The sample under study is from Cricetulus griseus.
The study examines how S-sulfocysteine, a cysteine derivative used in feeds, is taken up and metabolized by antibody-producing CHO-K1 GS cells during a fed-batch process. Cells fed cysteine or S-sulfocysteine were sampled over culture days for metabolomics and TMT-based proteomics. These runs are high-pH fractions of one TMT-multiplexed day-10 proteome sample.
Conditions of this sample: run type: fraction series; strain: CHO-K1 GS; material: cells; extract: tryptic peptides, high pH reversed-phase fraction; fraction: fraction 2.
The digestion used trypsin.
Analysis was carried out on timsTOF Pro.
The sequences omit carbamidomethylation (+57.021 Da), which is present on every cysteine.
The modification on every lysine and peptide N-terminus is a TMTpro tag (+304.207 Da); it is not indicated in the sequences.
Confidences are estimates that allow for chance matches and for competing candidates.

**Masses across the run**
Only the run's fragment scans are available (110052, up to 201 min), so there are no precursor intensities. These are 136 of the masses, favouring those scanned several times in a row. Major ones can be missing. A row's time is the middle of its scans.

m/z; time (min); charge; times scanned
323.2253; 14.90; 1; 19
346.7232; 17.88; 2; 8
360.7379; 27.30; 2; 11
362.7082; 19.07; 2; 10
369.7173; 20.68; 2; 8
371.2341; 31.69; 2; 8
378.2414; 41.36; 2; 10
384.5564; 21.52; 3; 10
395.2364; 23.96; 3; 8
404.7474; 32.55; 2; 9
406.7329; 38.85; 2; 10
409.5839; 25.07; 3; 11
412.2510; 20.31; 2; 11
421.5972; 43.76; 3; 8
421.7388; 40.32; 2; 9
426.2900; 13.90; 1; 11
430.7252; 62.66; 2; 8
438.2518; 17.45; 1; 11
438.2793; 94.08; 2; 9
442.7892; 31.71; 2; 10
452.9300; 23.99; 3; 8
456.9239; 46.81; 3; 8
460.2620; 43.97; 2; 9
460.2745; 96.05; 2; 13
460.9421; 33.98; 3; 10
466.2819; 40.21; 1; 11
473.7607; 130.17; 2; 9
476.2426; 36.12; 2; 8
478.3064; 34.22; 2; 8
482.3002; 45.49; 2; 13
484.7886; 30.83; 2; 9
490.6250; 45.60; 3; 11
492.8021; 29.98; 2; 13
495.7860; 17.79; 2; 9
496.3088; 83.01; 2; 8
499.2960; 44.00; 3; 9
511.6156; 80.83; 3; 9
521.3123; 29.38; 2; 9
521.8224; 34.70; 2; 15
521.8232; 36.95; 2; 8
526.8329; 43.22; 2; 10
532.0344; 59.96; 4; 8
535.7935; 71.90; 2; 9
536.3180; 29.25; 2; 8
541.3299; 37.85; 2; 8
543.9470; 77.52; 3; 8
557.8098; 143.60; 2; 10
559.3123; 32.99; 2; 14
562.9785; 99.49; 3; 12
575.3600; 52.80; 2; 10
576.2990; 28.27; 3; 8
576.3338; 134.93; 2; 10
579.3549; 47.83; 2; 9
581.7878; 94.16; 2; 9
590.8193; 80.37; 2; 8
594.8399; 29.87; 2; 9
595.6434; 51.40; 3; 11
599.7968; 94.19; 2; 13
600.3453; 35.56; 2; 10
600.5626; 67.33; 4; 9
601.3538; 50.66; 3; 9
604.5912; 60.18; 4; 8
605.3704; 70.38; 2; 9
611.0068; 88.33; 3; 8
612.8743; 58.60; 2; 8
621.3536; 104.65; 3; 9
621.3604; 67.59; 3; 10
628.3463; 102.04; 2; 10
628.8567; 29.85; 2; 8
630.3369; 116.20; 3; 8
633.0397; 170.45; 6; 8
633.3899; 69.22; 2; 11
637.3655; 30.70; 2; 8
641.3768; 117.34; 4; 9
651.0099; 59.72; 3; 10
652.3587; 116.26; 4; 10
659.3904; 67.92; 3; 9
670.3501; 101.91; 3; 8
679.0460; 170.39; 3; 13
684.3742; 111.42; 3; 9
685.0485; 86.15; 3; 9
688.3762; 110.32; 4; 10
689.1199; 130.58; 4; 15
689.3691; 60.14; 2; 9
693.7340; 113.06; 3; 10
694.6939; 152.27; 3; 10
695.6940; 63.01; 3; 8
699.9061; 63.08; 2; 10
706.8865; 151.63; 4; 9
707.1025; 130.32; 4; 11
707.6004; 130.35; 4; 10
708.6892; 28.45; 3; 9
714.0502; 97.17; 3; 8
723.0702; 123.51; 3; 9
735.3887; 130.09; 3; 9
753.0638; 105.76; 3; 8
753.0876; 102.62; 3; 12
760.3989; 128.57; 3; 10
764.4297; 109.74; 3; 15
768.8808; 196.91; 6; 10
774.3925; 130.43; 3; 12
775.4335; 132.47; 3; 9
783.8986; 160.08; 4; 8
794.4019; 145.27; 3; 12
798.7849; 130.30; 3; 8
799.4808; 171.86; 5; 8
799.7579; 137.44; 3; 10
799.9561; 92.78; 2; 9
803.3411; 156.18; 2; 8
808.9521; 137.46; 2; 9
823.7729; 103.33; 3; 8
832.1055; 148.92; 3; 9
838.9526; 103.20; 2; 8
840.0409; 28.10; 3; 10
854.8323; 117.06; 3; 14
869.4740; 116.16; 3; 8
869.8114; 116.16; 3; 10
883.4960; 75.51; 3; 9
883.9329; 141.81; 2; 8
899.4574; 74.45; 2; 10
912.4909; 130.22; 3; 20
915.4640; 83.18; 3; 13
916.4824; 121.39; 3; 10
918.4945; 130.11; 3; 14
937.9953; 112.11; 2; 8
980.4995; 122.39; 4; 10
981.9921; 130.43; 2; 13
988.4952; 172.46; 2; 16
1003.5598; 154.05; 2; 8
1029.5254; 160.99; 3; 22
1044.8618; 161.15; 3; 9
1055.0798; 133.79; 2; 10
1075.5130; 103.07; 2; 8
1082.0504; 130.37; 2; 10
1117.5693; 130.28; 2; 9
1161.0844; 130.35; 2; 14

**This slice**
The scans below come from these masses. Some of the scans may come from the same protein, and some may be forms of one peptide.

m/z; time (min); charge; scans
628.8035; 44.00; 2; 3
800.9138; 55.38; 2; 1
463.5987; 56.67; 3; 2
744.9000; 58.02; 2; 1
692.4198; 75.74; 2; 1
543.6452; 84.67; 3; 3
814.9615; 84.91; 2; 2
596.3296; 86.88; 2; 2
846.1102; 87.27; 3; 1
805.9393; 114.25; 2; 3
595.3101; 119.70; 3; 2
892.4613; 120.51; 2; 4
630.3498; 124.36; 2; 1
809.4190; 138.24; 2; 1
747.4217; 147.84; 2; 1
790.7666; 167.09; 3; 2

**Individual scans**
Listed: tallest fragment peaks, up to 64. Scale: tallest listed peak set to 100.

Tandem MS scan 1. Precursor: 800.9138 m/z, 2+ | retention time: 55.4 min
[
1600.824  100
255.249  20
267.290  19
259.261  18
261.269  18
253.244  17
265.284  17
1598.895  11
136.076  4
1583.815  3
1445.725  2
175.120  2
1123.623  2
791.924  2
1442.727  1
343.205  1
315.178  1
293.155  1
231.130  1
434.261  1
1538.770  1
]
Peptide: EQASSYSLQQR [60%]
Protein: Mitochondrial potassium channel isoform X1 (Ccdc51, A0A9J7FZA2), if the peptide is right
Annotation:
[
1600.824  100 = precursor
255.249  20 = n/a
267.290  19 = n/a
259.261  18 = n/a
261.269  18 = n/a
253.244  17 = n/a
265.284  17 = n/a
1598.895  11 = n/a
136.076  4 = imm. Y
1583.815  3 = n/a
1445.725  2 = n/a
175.120  2 = y(1)
1123.623  2 = n/a
791.924  2 = precursor-H2O²⁺
1442.727  1 = n/a
343.205  1 = n/a
315.178  1 = n/a
293.155  1 = n/a
231.130  1 = n/a
434.261  1 = b(1)
1538.770  1 = n/a
]

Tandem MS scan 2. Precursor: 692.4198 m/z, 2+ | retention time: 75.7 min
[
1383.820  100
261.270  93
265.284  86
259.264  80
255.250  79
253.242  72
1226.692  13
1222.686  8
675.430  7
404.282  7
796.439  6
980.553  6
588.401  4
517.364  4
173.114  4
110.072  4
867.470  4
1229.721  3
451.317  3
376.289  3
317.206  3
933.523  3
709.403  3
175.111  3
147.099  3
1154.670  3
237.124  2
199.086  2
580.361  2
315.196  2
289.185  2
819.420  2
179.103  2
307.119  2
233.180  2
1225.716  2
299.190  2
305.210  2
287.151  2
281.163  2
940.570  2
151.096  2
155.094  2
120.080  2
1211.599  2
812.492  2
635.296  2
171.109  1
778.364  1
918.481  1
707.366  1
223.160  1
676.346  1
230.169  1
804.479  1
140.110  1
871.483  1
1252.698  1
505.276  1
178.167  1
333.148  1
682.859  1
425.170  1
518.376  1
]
Peptide: VLASEEK [90%]
Protein: small monomeric GTPase (Rab9a, G3I185)
Annotation:
[
1383.820  100 = precursor
261.270  93 = n/a
265.284  86 = n/a
259.264  80 = n/a
255.250  79 = n/a
253.242  72 = n/a
1226.692  13 = n/a
1222.686  8 = n/a
675.430  7 = b(4)
404.282  7 = b(1)
796.439  6 = y(4)
980.553  6 = y(6)
588.401  4 = b(3)
517.364  4 = b(2)
173.114  4 = n/a
110.072  4 = n/a
867.470  4 = y(5)
1229.721  3 = n/a
451.317  3 = y(1)
376.289  3 = a(1)
317.206  3 = n/a
933.523  3 = b(6)
709.403  3 = y(3)
175.111  3 = n/a
147.099  3 = n/a
1154.670  3 = n/a
237.124  2 = n/a
199.086  2 = n/a
580.361  2 = y(2)
315.196  2 = n/a
289.185  2 = n/a
819.420  2 = n/a
179.103  2 = n/a
307.119  2 = n/a
233.180  2 = n/a
1225.716  2 = n/a
299.190  2 = n/a
305.210  2 = n/a
287.151  2 = n/a
281.163  2 = n/a
940.570  2 = n/a
151.096  2 = n/a
155.094  2 = n/a
120.080  2 = n/a
1211.599  2 = n/a
812.492  2 = n/a
635.296  2 = n/a
171.109  1 = n/a
778.364  1 = n/a
918.481  1 = n/a
707.366  1 = n/a
223.160  1 = n/a
676.346  1 = n/a
230.169  1 = n/a
804.479  1 = b(5)
140.110  1 = n/a
871.483  1 = n/a
1252.698  1 = n/a
505.276  1 = n/a
178.167  1 = n/a
333.148  1 = n/a
682.859  1 = n/a
425.170  1 = n/a
518.376  1 = n/a
]

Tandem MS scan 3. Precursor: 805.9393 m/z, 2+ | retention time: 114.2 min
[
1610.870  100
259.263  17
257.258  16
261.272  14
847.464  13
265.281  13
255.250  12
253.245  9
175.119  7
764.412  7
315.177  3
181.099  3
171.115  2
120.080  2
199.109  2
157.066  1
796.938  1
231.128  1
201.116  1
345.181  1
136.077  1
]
Peptide: GISSDPTVFLDR [60%]
Protein: Transportin-3 (Tnpo3, G3GZ54), if the peptide is right
Annotation:
[
1610.870  100 = precursor
259.263  17 = n/a
257.258  16 = n/a
261.272  14 = n/a
847.464  13 = y(7)
265.281  13 = n/a
255.250  12 = n/a
253.245  9 = n/a
175.119  7 = y(1)
764.412  7 = b(5)
315.177  3 = n/a
181.099  3 = n/a
171.115  2 = n/a
120.080  2 = imm. F
199.109  2 = n/a
157.066  1 = n/a
796.938  1 = precursor-H2O²⁺
231.128  1 = n/a
201.116  1 = n/a
345.181  1 = n/a
136.077  1 = n/a
]

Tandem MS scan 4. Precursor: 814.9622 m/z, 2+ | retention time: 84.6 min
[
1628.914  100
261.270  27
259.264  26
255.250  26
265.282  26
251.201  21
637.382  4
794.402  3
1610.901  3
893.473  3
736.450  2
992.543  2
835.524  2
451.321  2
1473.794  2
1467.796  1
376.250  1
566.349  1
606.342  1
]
Peptide: ATEGMVVADK [90%]
Protein: Proteasome subunit beta (Psmb7, G3I9D3)
Annotation:
[
1628.914  100 = precursor
261.270  27 = n/a
259.264  26 = n/a
255.250  26 = n/a
265.282  26 = n/a
251.201  21 = n/a
637.382  4 = y(3)
794.402  3 = b(5)
1610.901  3 = n/a
893.473  3 = b(6)
736.450  2 = y(4)
992.543  2 = b(7)
835.524  2 = y(5)
451.321  2 = y(1)
1473.794  2 = n/a
1467.796  1 = n/a
376.250  1 = b(1)
566.349  1 = y(2)
606.342  1 = b(3)
]

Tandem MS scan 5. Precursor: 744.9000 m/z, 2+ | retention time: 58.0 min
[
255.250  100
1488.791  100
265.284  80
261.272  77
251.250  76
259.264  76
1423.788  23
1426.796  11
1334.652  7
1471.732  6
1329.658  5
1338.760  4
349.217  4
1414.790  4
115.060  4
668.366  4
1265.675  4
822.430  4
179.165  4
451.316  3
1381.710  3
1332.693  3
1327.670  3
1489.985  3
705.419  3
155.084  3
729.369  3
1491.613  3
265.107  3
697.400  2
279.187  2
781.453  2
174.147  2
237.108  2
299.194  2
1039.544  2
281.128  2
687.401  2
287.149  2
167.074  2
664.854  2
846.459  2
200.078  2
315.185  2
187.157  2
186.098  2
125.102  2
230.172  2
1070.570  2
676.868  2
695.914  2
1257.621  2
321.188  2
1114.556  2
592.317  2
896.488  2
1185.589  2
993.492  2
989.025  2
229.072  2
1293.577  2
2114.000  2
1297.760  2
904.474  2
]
Peptide: NSSDLGCK [40%]
Protein: MRG/MORF4L binding protein (Mrgbp, A0A8C2MFA2), if the peptide is right
Annotation:
[
255.250  100 = n/a
1488.791  100 = precursor
265.284  80 = n/a
261.272  77 = n/a
251.250  76 = n/a
259.264  76 = n/a
1423.788  23 = n/a
1426.796  11 = n/a
1334.652  7 = n/a
1471.732  6 = n/a
1329.658  5 = n/a
1338.760  4 = n/a
349.217  4 = n/a
1414.790  4 = n/a
115.060  4 = n/a
668.366  4 = y(3)
1265.675  4 = n/a
822.430  4 = n/a
179.165  4 = n/a
451.316  3 = y(1)
1381.710  3 = n/a
1332.693  3 = n/a
1327.670  3 = n/a
1489.985  3 = n/a
705.419  3 = n/a
155.084  3 = n/a
729.369  3 = n/a
1491.613  3 = n/a
265.107  3 = n/a
697.400  2 = n/a
279.187  2 = n/a
781.453  2 = y(4)
174.147  2 = n/a
237.108  2 = n/a
299.194  2 = n/a
1039.544  2 = n/a
281.128  2 = n/a
687.401  2 = n/a
287.149  2 = n/a
167.074  2 = n/a
664.854  2 = n/a
846.459  2 = n/a
200.078  2 = n/a
315.185  2 = n/a
187.157  2 = n/a
186.098  2 = n/a
125.102  2 = n/a
230.172  2 = n/a
1070.570  2 = n/a
676.868  2 = n/a
695.914  2 = n/a
1257.621  2 = n/a
321.188  2 = n/a
1114.556  2 = n/a
592.317  2 = n/a
896.488  2 = y(5)
1185.589  2 = n/a
993.492  2 = n/a
989.025  2 = n/a
229.072  2 = n/a
1293.577  2 = n/a
2114.000  2 = n/a
1297.760  2 = n/a
904.474  2 = n/a
]

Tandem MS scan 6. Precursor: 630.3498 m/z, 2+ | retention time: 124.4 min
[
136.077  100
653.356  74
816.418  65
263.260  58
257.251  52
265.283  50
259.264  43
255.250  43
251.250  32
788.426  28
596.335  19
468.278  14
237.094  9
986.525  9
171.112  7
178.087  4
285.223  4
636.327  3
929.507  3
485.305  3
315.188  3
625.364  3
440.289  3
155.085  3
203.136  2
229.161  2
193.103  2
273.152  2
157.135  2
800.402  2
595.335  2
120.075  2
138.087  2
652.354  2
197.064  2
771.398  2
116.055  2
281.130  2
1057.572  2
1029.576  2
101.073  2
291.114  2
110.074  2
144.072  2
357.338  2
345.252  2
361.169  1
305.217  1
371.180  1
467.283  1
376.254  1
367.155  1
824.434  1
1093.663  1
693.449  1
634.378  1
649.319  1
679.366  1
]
Peptide: YQGYIGAAL [99%]
Protein: Proteasome subunit beta (Psmb7, G3I9D3)
Annotation:
[
136.077  100 = imm. Y
653.356  74 = b(3)
816.418  65 = b(4)
263.260  58 = n/a
257.251  52 = n/a
265.283  50 = n/a
259.264  43 = n/a
255.250  43 = n/a
251.250  32 = n/a
788.426  28 = a(4)
596.335  19 = b(2)
468.278  14 = b(1)
237.094  9 = n/a
986.525  9 = b(6)
171.112  7 = int IG
178.087  4 = n/a
285.223  4 = n/a
636.327  3 = b(3)-NH3
929.507  3 = b(5)
485.305  3 = n/a
315.188  3 = n/a
625.364  3 = a(3)
440.289  3 = a(1)
155.085  3 = n/a
203.136  2 = y(2)
229.161  2 = n/a
193.103  2 = n/a
273.152  2 = n/a
157.135  2 = n/a
800.402  2 = n/a
595.335  2 = n/a
120.075  2 = n/a
138.087  2 = n/a
652.354  2 = n/a
197.064  2 = n/a
771.398  2 = n/a
116.055  2 = n/a
281.130  2 = n/a
1057.572  2 = b(7)
1029.576  2 = n/a
101.073  2 = n/a
291.114  2 = n/a
110.074  2 = n/a
144.072  2 = n/a
357.338  2 = n/a
345.252  2 = n/a
361.169  1 = n/a
305.217  1 = n/a
371.180  1 = n/a
467.283  1 = n/a
376.254  1 = n/a
367.155  1 = n/a
824.434  1 = n/a
1093.663  1 = n/a
693.449  1 = n/a
634.378  1 = n/a
649.319  1 = n/a
679.366  1 = n/a
]

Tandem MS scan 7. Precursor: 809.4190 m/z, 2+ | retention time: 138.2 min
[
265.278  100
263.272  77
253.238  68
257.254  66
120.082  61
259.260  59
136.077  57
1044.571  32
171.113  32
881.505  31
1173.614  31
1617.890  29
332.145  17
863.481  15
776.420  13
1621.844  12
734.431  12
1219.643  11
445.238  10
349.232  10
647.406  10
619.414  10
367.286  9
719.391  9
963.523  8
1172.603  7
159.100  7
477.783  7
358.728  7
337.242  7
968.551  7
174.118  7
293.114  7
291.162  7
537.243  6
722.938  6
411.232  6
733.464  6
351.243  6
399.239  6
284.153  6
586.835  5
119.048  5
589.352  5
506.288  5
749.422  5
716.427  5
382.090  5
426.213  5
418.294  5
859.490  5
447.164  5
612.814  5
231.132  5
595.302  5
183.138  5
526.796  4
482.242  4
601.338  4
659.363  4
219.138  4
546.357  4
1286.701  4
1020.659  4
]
Peptide: IQTSFYELPTD [99%]
Protein: Transportin-3 (Tnpo3, G3GZ54)
Annotation:
[
265.278  100 = n/a
263.272  77 = n/a
253.238  68 = n/a
257.254  66 = n/a
120.082  61 = imm. F
259.260  59 = n/a
136.077  57 = imm. Y
1044.571  32 = b(6)
171.113  32 = n/a
881.505  31 = b(5)
1173.614  31 = b(7)
1617.890  29 = n/a
332.145  17 = y(3)
863.481  15 = n/a
776.420  13 = n/a
1621.844  12 = n/a
734.431  12 = b(4)
1219.643  11 = n/a
445.238  10 = n/a
349.232  10 = n/a
647.406  10 = b(3)
619.414  10 = a(3)
367.286  9 = n/a
719.391  9 = n/a
963.523  8 = n/a
1172.603  7 = n/a
159.100  7 = n/a
477.783  7 = n/a
358.728  7 = n/a
337.242  7 = n/a
968.551  7 = n/a
174.118  7 = n/a
293.114  7 = n/a
291.162  7 = n/a
537.243  6 = n/a
722.938  6 = n/a
411.232  6 = n/a
733.464  6 = n/a
351.243  6 = n/a
399.239  6 = n/a
284.153  6 = n/a
586.835  5 = n/a
119.048  5 = n/a
589.352  5 = n/a
506.288  5 = n/a
749.422  5 = n/a
716.427  5 = b(4)-H2O
382.090  5 = n/a
426.213  5 = n/a
418.294  5 = b(1)
859.490  5 = n/a
447.164  5 = n/a
612.814  5 = n/a
231.132  5 = n/a
595.302  5 = n/a
183.138  5 = n/a
526.796  4 = n/a
482.242  4 = n/a
601.338  4 = n/a
659.363  4 = n/a
219.138  4 = n/a
546.357  4 = b(2)
1286.701  4 = b(8)
1020.659  4 = n/a
]

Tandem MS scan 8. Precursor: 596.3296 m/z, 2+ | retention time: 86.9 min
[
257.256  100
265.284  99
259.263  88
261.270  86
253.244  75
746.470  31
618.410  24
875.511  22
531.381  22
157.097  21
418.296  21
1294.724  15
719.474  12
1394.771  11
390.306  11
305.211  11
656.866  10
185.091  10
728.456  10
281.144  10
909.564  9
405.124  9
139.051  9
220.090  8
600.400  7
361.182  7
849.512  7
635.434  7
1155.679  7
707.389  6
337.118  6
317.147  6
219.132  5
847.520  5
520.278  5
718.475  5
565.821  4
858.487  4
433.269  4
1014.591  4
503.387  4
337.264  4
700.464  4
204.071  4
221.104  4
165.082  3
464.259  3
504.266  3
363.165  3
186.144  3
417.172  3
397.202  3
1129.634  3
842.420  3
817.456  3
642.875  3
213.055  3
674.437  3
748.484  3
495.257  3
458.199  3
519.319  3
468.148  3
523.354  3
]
Peptide: LLSQEPSN [99%]
Protein: Transportin-3 (Tnpo3, G3GZ54)
Annotation:
[
257.256  100 = n/a
265.284  99 = n/a
259.263  88 = n/a
261.270  86 = n/a
253.244  75 = n/a
746.470  31 = b(4)
618.410  24 = b(3)
875.511  22 = b(5)
531.381  22 = b(2)
157.097  21 = n/a
418.296  21 = b(1)
1294.724  15 = n/a
719.474  12 = n/a
1394.771  11 = n/a
390.306  11 = a(1)
305.211  11 = cleaved tag
656.866  10 = n/a
185.091  10 = n/a
728.456  10 = b(4)-H2O
281.144  10 = n/a
909.564  9 = n/a
405.124  9 = n/a
139.051  9 = n/a
220.090  8 = y(2)
600.400  7 = b(3)-H2O
361.182  7 = n/a
849.512  7 = n/a
635.434  7 = n/a
1155.679  7 = n/a
707.389  6 = n/a
337.118  6 = n/a
317.147  6 = y(3)
219.132  5 = n/a
847.520  5 = a(5)
520.278  5 = n/a
718.475  5 = a(4)
565.821  4 = n/a
858.487  4 = b(5)-NH3
433.269  4 = n/a
1014.591  4 = n/a
503.387  4 = a(2)
337.264  4 = n/a
700.464  4 = n/a
204.071  4 = n/a
221.104  4 = n/a
165.082  3 = n/a
464.259  3 = n/a
504.266  3 = n/a
363.165  3 = n/a
186.144  3 = n/a
417.172  3 = n/a
397.202  3 = n/a
1129.634  3 = n/a
842.420  3 = n/a
817.456  3 = n/a
642.875  3 = n/a
213.055  3 = n/a
674.437  3 = n/a
748.484  3 = n/a
495.257  3 = n/a
458.199  3 = n/a
519.319  3 = n/a
468.148  3 = n/a
523.354  3 = n/a
]

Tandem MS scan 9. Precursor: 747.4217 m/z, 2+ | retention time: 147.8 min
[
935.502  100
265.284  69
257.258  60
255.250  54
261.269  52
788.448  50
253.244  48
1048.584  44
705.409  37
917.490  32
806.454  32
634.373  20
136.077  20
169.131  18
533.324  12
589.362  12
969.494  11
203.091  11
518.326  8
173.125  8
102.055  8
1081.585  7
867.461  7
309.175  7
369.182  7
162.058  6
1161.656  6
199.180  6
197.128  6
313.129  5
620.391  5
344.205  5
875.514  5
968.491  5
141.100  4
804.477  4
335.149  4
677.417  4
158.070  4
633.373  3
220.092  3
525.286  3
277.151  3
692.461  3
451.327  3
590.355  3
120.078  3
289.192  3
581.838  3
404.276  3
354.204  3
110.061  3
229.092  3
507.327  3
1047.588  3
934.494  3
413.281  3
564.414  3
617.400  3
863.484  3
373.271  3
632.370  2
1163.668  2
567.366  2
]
Peptide: VETATELLLSN [99%]
Protein: Ubiquitin-conjugating enzyme E2 K (Ube2k, G3IBF7)
Annotation:
[
935.502  100 = b(6)
265.284  69 = n/a
257.258  60 = n/a
255.250  54 = n/a
261.269  52 = n/a
788.448  50 = b(5)-H2O
253.244  48 = n/a
1048.584  44 = b(7)
705.409  37 = b(4)
917.490  32 = b(6)-H2O
806.454  32 = b(5)
634.373  20 = b(3)
136.077  20 = n/a
169.131  18 = n/a
533.324  12 = b(2)
589.362  12 = n/a
969.494  11 = n/a
203.091  11 = n/a
518.326  8 = n/a
173.125  8 = n/a
102.055  8 = imm. E
1081.585  7 = n/a
867.461  7 = n/a
309.175  7 = n/a
369.182  7 = n/a
162.058  6 = n/a
1161.656  6 = b(8)
199.180  6 = n/a
197.128  6 = n/a
313.129  5 = n/a
620.391  5 = n/a
344.205  5 = n/a
875.514  5 = n/a
968.491  5 = n/a
141.100  4 = n/a
804.477  4 = n/a
335.149  4 = n/a
677.417  4 = a(4)
158.070  4 = n/a
633.373  3 = n/a
220.092  3 = y(2)
525.286  3 = n/a
277.151  3 = n/a
692.461  3 = n/a
451.327  3 = n/a
590.355  3 = n/a
120.078  3 = n/a
289.192  3 = n/a
581.838  3 = n/a
404.276  3 = b(1)
354.204  3 = n/a
110.061  3 = n/a
229.092  3 = n/a
507.327  3 = n/a
1047.588  3 = n/a
934.494  3 = n/a
413.281  3 = n/a
564.414  3 = n/a
617.400  3 = n/a
863.484  3 = n/a
373.271  3 = n/a
632.370  2 = n/a
1163.668  2 = n/a
567.366  2 = n/a
]

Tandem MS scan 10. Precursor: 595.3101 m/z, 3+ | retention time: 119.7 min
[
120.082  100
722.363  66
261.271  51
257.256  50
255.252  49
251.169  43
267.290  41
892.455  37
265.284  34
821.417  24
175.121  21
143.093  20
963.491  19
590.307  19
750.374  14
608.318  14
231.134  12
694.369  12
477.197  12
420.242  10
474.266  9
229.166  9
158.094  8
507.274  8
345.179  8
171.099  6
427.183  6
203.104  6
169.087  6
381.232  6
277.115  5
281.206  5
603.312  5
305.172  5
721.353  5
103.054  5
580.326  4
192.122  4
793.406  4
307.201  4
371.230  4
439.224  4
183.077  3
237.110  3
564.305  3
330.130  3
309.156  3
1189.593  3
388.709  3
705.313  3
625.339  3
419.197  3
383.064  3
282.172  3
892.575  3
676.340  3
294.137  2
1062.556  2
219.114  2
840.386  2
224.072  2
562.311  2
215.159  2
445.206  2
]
Peptide: DSTNVAAAFEEAVR [99%]
Protein: small monomeric GTPase (Rab9a, G3I185)
Annotation:
[
120.082  100 = imm. F
722.363  66 = b(4)
261.271  51 = n/a
257.256  50 = n/a
255.252  49 = n/a
251.169  43 = n/a
267.290  41 = n/a
892.455  37 = b(6)
265.284  34 = n/a
821.417  24 = b(5)
175.121  21 = y(1)
143.093  20 = n/a
963.491  19 = b(7)
590.307  19 = b(3)-H2O
750.374  14 = y(6)
608.318  14 = b(3)
231.134  12 = n/a
694.369  12 = a(4)
477.197  12 = int AFEE
420.242  10 = b(1)
474.266  9 = y(4)
229.166  9 = n/a
158.094  8 = y(1)-NH3
507.274  8 = b(2)
345.179  8 = n/a
171.099  6 = n/a
427.183  6 = n/a
203.104  6 = n/a
169.087  6 = n/a
381.232  6 = n/a
277.115  5 = n/a
281.206  5 = n/a
603.312  5 = y(5)
305.172  5 = n/a
721.353  5 = n/a
103.054  5 = n/a
580.326  4 = a(3)
192.122  4 = n/a
793.406  4 = n/a
307.201  4 = n/a
371.230  4 = n/a
439.224  4 = n/a
183.077  3 = n/a
237.110  3 = n/a
564.305  3 = n/a
330.130  3 = int EEA
309.156  3 = n/a
1189.593  3 = n/a
388.709  3 = n/a
705.313  3 = n/a
625.339  3 = n/a
419.197  3 = n/a
383.064  3 = n/a
282.172  3 = n/a
892.575  3 = n/a
676.340  3 = n/a
294.137  2 = n/a
1062.556  2 = y(10)
219.114  2 = int AF
840.386  2 = n/a
224.072  2 = n/a
562.311  2 = n/a
215.159  2 = n/a
445.206  2 = n/a
]

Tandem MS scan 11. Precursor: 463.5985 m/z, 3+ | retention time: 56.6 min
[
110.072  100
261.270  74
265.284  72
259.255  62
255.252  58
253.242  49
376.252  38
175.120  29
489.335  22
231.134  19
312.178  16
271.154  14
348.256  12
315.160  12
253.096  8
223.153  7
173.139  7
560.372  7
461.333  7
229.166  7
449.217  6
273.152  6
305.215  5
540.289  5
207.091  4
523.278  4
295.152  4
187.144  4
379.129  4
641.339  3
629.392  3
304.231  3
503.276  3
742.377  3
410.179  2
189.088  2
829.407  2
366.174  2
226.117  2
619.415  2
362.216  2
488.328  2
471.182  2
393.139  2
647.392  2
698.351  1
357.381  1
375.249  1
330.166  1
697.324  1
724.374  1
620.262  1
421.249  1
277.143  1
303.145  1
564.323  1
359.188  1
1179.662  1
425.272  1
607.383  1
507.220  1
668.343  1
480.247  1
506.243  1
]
Peptide: AIASTTLDHR [99%]
Protein: Transportin-3 (Tnpo3, G3GZ54)
Annotation:
[
110.072  100 = imm. H
261.270  74 = n/a
265.284  72 = n/a
259.255  62 = n/a
255.252  58 = n/a
253.242  49 = n/a
376.252  38 = b(1)
175.120  29 = y(1)
489.335  22 = b(2)
231.134  19 = n/a
312.178  16 = y(2)
271.154  14 = n/a
348.256  12 = a(1)
315.160  12 = n/a
253.096  8 = n/a
223.153  7 = n/a
173.139  7 = n/a
560.372  7 = b(3)
461.333  7 = a(2)
229.166  7 = n/a
449.217  6 = n/a
273.152  6 = n/a
305.215  5 = cleaved tag
540.289  5 = y(4)
207.091  4 = n/a
523.278  4 = n/a
295.152  4 = y(2)-NH3
187.144  4 = n/a
379.129  4 = n/a
641.339  3 = y(5)
629.392  3 = b(4)-H2O
304.231  3 = n/a
503.276  3 = n/a
742.377  3 = y(6)
410.179  2 = y(3)-NH3
189.088  2 = n/a
829.407  2 = y(7)
366.174  2 = int LDH
226.117  2 = n/a
619.415  2 = n/a
362.216  2 = n/a
488.328  2 = n/a
471.182  2 = n/a
393.139  2 = n/a
647.392  2 = b(4)
698.351  1 = n/a
357.381  1 = n/a
375.249  1 = n/a
330.166  1 = int TLD
697.324  1 = n/a
724.374  1 = y(6)-H2O
620.262  1 = n/a
421.249  1 = n/a
277.143  1 = y(7)³⁺
303.145  1 = n/a
564.323  1 = n/a
359.188  1 = n/a
1179.662  1 = n/a
425.272  1 = n/a
607.383  1 = n/a
507.220  1 = n/a
668.343  1 = n/a
480.247  1 = n/a
506.243  1 = n/a
]

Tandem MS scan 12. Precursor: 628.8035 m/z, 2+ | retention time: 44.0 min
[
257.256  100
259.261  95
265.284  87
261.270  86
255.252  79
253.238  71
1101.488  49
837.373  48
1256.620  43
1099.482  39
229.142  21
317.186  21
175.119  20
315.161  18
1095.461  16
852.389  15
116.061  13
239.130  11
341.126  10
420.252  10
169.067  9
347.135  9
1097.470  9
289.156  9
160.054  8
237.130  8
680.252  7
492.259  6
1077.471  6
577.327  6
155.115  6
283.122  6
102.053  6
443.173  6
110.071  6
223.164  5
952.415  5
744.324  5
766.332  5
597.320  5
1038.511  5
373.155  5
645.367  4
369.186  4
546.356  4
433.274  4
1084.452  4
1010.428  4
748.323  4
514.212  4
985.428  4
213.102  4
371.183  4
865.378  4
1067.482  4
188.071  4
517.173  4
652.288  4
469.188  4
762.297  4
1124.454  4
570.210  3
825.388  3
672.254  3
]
Peptide: DANCSVMR [90%]
Protein: Transportin-3 (Tnpo3, G3GZ54)
Annotation:
[
257.256  100 = n/a
259.261  95 = n/a
265.284  87 = n/a
261.270  86 = n/a
255.252  79 = n/a
253.238  71 = n/a
1101.488  49 = n/a
837.373  48 = y(7)
1256.620  43 = n/a
1099.482  39 = n/a
229.142  21 = n/a
317.186  21 = n/a
175.119  20 = y(1)
315.161  18 = n/a
1095.461  16 = n/a
852.389  15 = b(5)
116.061  13 = n/a
239.130  11 = n/a
341.126  10 = n/a
420.252  10 = n/a
169.067  9 = n/a
347.135  9 = n/a
1097.470  9 = n/a
289.156  9 = n/a
160.054  8 = n/a
237.130  8 = n/a
680.252  7 = n/a
492.259  6 = y(4)
1077.471  6 = n/a
577.327  6 = a(3)
155.115  6 = n/a
283.122  6 = n/a
102.053  6 = n/a
443.173  6 = n/a
110.071  6 = n/a
223.164  5 = n/a
952.415  5 = n/a
744.324  5 = n/a
766.332  5 = y(6)
597.320  5 = n/a
1038.511  5 = n/a
373.155  5 = n/a
645.367  4 = n/a
369.186  4 = n/a
546.356  4 = n/a
433.274  4 = n/a
1084.452  4 = n/a
1010.428  4 = n/a
748.323  4 = b(4)-NH3
514.212  4 = n/a
985.428  4 = n/a
213.102  4 = n/a
371.183  4 = n/a
865.378  4 = n/a
1067.482  4 = n/a
188.071  4 = n/a
517.173  4 = n/a
652.288  4 = y(5)
469.188  4 = n/a
762.297  4 = n/a
1124.454  4 = n/a
570.210  3 = n/a
825.388  3 = n/a
672.254  3 = n/a
]

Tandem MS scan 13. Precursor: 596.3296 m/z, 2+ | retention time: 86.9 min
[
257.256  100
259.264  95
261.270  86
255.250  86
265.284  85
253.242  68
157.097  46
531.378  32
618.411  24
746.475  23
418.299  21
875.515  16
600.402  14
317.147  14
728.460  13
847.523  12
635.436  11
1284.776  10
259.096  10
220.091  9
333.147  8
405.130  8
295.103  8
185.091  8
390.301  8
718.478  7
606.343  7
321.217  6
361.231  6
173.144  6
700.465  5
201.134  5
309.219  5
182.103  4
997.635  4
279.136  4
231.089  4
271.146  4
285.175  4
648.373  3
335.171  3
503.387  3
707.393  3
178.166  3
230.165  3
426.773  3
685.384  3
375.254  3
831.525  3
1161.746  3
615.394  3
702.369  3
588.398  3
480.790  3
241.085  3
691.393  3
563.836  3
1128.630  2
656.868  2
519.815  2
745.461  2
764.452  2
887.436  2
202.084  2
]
Same precursor as scan 8 and at about the same time. Recurring here: scan 8's b(1), b(2), b(3), b(4), b(5), y(2) and y(3).
Peptide: LLSQEPSN [98%]
Protein: Transportin-3 (Tnpo3, G3GZ54)
Annotation:
[
257.256  100 = n/a
259.264  95 = n/a
261.270  86 = n/a
255.250  86 = n/a
265.284  85 = n/a
253.242  68 = n/a
157.097  46 = n/a
531.378  32 = b(2)
618.411  24 = b(3)
746.475  23 = b(4)
418.299  21 = b(1)
875.515  16 = b(5)
600.402  14 = b(3)-H2O
317.147  14 = y(3)
728.460  13 = b(4)-H2O
847.523  12 = a(5)
635.436  11 = n/a
1284.776  10 = n/a
259.096  10 = n/a
220.091  9 = y(2)
333.147  8 = n/a
405.130  8 = n/a
295.103  8 = n/a
185.091  8 = n/a
390.301  8 = a(1)
718.478  7 = a(4)
606.343  7 = n/a
321.217  6 = n/a
361.231  6 = n/a
173.144  6 = n/a
700.465  5 = n/a
201.134  5 = n/a
309.219  5 = n/a
182.103  4 = n/a
997.635  4 = n/a
279.136  4 = n/a
231.089  4 = n/a
271.146  4 = n/a
285.175  4 = n/a
648.373  3 = n/a
335.171  3 = n/a
503.387  3 = a(2)
707.393  3 = n/a
178.166  3 = n/a
230.165  3 = n/a
426.773  3 = n/a
685.384  3 = n/a
375.254  3 = n/a
831.525  3 = n/a
1161.746  3 = n/a
615.394  3 = n/a
702.369  3 = n/a
588.398  3 = n/a
480.790  3 = n/a
241.085  3 = n/a
691.393  3 = n/a
563.836  3 = n/a
1128.630  2 = n/a
656.868  2 = n/a
519.815  2 = n/a
745.461  2 = n/a
764.452  2 = n/a
887.436  2 = n/a
202.084  2 = y(2)-H2O
]

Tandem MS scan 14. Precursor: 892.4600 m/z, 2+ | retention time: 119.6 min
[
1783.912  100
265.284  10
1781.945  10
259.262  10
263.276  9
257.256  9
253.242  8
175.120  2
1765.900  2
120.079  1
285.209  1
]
Peptide: DSTNVAAAFEEAVR [60%]
Protein: small monomeric GTPase (Rab9a, G3I185), if the peptide is right
Annotation:
[
1783.912  100 = precursor
265.284  10 = n/a
1781.945  10 = n/a
259.262  10 = n/a
263.276  9 = n/a
257.256  9 = n/a
253.242  8 = n/a
175.120  2 = y(1)
1765.900  2 = n/a
120.079  1 = imm. F
285.209  1 = n/a
]

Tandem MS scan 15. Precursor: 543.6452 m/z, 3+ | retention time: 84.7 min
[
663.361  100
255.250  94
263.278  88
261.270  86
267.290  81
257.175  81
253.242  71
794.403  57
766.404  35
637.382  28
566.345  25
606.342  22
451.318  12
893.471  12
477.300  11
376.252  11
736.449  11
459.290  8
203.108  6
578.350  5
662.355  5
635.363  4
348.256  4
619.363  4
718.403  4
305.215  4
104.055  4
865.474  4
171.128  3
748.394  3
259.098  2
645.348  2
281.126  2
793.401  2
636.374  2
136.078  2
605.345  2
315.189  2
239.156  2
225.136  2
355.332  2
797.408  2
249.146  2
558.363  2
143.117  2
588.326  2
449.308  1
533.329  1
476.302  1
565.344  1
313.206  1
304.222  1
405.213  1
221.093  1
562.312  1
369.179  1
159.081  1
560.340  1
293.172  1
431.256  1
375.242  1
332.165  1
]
The same neutral mass as scan 4, at another charge and at about the same time. The peaks in common include scan 4's b(1), b(3), b(5), b(6), y(1), y(2), y(3) and y(4).
Peptide: ATEGMVVADK [99%]
Protein: Proteasome subunit beta (Psmb7, G3I9D3)
Annotation:
[
663.361  100 = b(4)
255.250  94 = n/a
263.278  88 = n/a
261.270  86 = n/a
267.290  81 = n/a
257.175  81 = n/a
253.242  71 = n/a
794.403  57 = b(5)
766.404  35 = a(5)
637.382  28 = y(3)
566.345  25 = y(2)
606.342  22 = b(3)
451.318  12 = y(1)
893.471  12 = b(6)
477.300  11 = b(2)
376.252  11 = b(1)
736.449  11 = y(4)
459.290  8 = b(2)-H2O
203.108  6 = n/a
578.350  5 = a(3)
662.355  5 = n/a
635.363  4 = a(4)
348.256  4 = a(1)
619.363  4 = n/a
718.403  4 = n/a
305.215  4 = cleaved tag
104.055  4 = imm. M
865.474  4 = a(6)
171.128  3 = n/a
748.394  3 = n/a
259.098  2 = n/a
645.348  2 = b(4)-H2O
281.126  2 = n/a
793.401  2 = n/a
636.374  2 = n/a
136.078  2 = n/a
605.345  2 = n/a
315.189  2 = n/a
239.156  2 = n/a
225.136  2 = n/a
355.332  2 = n/a
797.408  2 = n/a
249.146  2 = n/a
558.363  2 = n/a
143.117  2 = n/a
588.326  2 = b(3)-H2O
449.308  1 = a(2)
533.329  1 = n/a
476.302  1 = n/a
565.344  1 = n/a
313.206  1 = n/a
304.222  1 = n/a
405.213  1 = n/a
221.093  1 = n/a
562.312  1 = n/a
369.179  1 = n/a
159.081  1 = n/a
560.340  1 = n/a
293.172  1 = n/a
431.256  1 = n/a
375.242  1 = n/a
332.165  1 = n/a
]

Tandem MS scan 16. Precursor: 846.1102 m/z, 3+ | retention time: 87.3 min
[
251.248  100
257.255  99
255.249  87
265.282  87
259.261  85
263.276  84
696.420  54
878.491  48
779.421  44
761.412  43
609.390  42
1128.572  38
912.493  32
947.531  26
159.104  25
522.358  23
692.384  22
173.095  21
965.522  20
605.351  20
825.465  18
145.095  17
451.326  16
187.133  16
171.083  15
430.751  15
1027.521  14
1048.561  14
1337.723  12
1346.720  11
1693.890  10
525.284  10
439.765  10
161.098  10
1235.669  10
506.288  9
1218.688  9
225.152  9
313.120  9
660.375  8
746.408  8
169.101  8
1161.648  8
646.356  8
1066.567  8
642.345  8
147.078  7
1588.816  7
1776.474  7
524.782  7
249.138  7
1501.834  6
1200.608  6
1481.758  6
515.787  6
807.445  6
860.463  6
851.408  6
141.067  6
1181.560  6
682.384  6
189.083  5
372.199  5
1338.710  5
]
Peptide: NSVSSVSTLGTATDSESSAK [99%]
Protein: Histone-lysine N-methyltransferase 2A (H671_4g12979, A0A061I640)
Annotation:
[
251.248  100 = n/a
257.255  99 = n/a
255.249  87 = n/a
265.282  87 = n/a
259.261  85 = n/a
263.276  84 = n/a
696.420  54 = y(4)
878.491  48 = b(6)
779.421  44 = b(5)
761.412  43 = b(5)-H2O
609.390  42 = y(3)
1128.572  38 = y(8)
912.493  32 = y(6)
947.531  26 = n/a
159.104  25 = n/a
522.358  23 = y(2)
692.384  22 = b(4)
173.095  21 = n/a
965.522  20 = b(7)
605.351  20 = b(3)
825.465  18 = y(5)
145.095  17 = n/a
451.326  16 = y(1)
187.133  16 = n/a
171.083  15 = n/a
430.751  15 = n/a
1027.521  14 = y(7)
1048.561  14 = b(8)-H2O
1337.723  12 = b(11)
1346.720  11 = n/a
1693.890  10 = n/a
525.284  10 = n/a
439.765  10 = n/a
161.098  10 = n/a
1235.669  10 = n/a
506.288  9 = b(2)
1218.688  9 = n/a
225.152  9 = n/a
313.120  9 = n/a
660.375  8 = n/a
746.408  8 = n/a
169.101  8 = n/a
1161.648  8 = b(9)-H2O
646.356  8 = n/a
1066.567  8 = b(8)
642.345  8 = n/a
147.078  7 = n/a
1588.816  7 = n/a
1776.474  7 = n/a
524.782  7 = n/a
249.138  7 = n/a
1501.834  6 = n/a
1200.608  6 = n/a
1481.758  6 = n/a
515.787  6 = n/a
807.445  6 = y(5)-H2O
860.463  6 = n/a
851.408  6 = n/a
141.067  6 = n/a
1181.560  6 = n/a
682.384  6 = n/a
189.083  5 = n/a
372.199  5 = n/a
1338.710  5 = n/a
]

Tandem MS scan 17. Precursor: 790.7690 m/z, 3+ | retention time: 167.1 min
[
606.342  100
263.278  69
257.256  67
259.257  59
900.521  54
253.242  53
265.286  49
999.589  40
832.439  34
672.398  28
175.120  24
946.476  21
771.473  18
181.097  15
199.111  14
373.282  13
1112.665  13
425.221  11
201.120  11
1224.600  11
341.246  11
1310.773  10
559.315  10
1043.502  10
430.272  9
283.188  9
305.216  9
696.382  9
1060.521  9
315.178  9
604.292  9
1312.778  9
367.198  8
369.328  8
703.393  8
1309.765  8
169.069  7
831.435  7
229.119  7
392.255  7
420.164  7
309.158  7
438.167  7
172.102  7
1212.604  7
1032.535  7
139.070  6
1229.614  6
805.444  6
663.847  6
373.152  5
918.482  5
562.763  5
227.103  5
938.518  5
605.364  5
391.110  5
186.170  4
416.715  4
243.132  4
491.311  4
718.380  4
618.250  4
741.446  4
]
Peptide: SVDPENNPTLVEVLEGVVR [99%]
Protein: Transportin-3 (Tnpo3, G3GZ54)
Annotation:
[
606.342  100 = b(3)
263.278  69 = n/a
257.256  67 = n/a
259.257  59 = n/a
900.521  54 = y(8)
253.242  53 = n/a
265.286  49 = n/a
999.589  40 = y(9)
832.439  34 = b(5)
672.398  28 = y(6)
175.120  24 = y(1)
946.476  21 = b(6)
771.473  18 = y(7)
181.097  15 = n/a
199.111  14 = n/a
373.282  13 = n/a
1112.665  13 = y(10)
425.221  11 = n/a
201.120  11 = n/a
1224.600  11 = n/a
341.246  11 = n/a
1310.773  10 = y(12)
559.315  10 = y(5)
1043.502  10 = b(7)-NH3
430.272  9 = y(4)
283.188  9 = n/a
305.216  9 = cleaved tag
696.382  9 = n/a
1060.521  9 = b(7)
315.178  9 = n/a
604.292  9 = n/a
1312.778  9 = n/a
367.198  8 = n/a
369.328  8 = n/a
703.393  8 = b(4)
1309.765  8 = n/a
169.069  7 = n/a
831.435  7 = n/a
229.119  7 = n/a
392.255  7 = n/a
420.164  7 = n/a
309.158  7 = n/a
438.167  7 = n/a
172.102  7 = n/a
1212.604  7 = n/a
1032.535  7 = n/a
139.070  6 = n/a
1229.614  6 = n/a
805.444  6 = n/a
663.847  6 = n/a
373.152  5 = n/a
918.482  5 = a(6)
562.763  5 = n/a
227.103  5 = n/a
938.518  5 = n/a
605.364  5 = n/a
391.110  5 = n/a
186.170  4 = n/a
416.715  4 = n/a
243.132  4 = n/a
491.311  4 = b(2)
718.380  4 = n/a
618.250  4 = n/a
741.446  4 = n/a
]

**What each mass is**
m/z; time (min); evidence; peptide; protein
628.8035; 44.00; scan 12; DANCSVMR; Tnpo3
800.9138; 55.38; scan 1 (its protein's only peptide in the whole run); EQASSYSLQQR (uncertain); Ccdc51, if the peptide is right (rests on one peptide)
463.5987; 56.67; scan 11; AIASTTLDHR; Tnpo3
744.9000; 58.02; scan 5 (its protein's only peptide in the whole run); NSSDLGCK (only a guess); Mrgbp, if the peptide is right (rests on one peptide)
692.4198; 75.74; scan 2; VLASEEK; Rab9a
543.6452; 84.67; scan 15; ATEGMVVADK; Psmb7
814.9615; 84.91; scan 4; ATEGMVVADK; Psmb7
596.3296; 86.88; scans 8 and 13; LLSQEPSN; Tnpo3
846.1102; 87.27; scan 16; NSVSSVSTLGTATDSESSAK; Histone-lysine N-methyltransferase 2A (A0A061I640)
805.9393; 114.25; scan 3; GISSDPTVFLDR (uncertain); Tnpo3, if the peptide is right
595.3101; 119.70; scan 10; DSTNVAAAFEEAVR; Rab9a
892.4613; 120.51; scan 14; DSTNVAAAFEEAVR (uncertain); Rab9a, if the peptide is right
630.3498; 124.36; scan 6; YQGYIGAAL; Psmb7
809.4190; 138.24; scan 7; IQTSFYELPTD; Tnpo3
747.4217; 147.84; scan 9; VETATELLLSN; Ube2k
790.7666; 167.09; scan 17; SVDPENNPTLVEVLEGVVR; Tnpo3

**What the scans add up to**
- Scans 2 and 10: 2 peptides of small monomeric GTPase (Rab9a, G3I185). These scans cover residues 157-170 and 172-178 of its 201 residues. Scan 14 may belong here too.
- Scans 4, 6 and 15: 2 peptides of Proteasome subunit beta (Psmb7, G3I9D3). These scans cover residues 63-72 and 133-141 of its 277 residues.
- Scans 7, 8, 11, 12, 13 and 17: 5 peptides of Transportin-3 (Tnpo3, G3GZ54). These scans cover residues 71-81, 450-468, 595-602 and 780-797 of its 923 residues. Scan 3 may belong here too.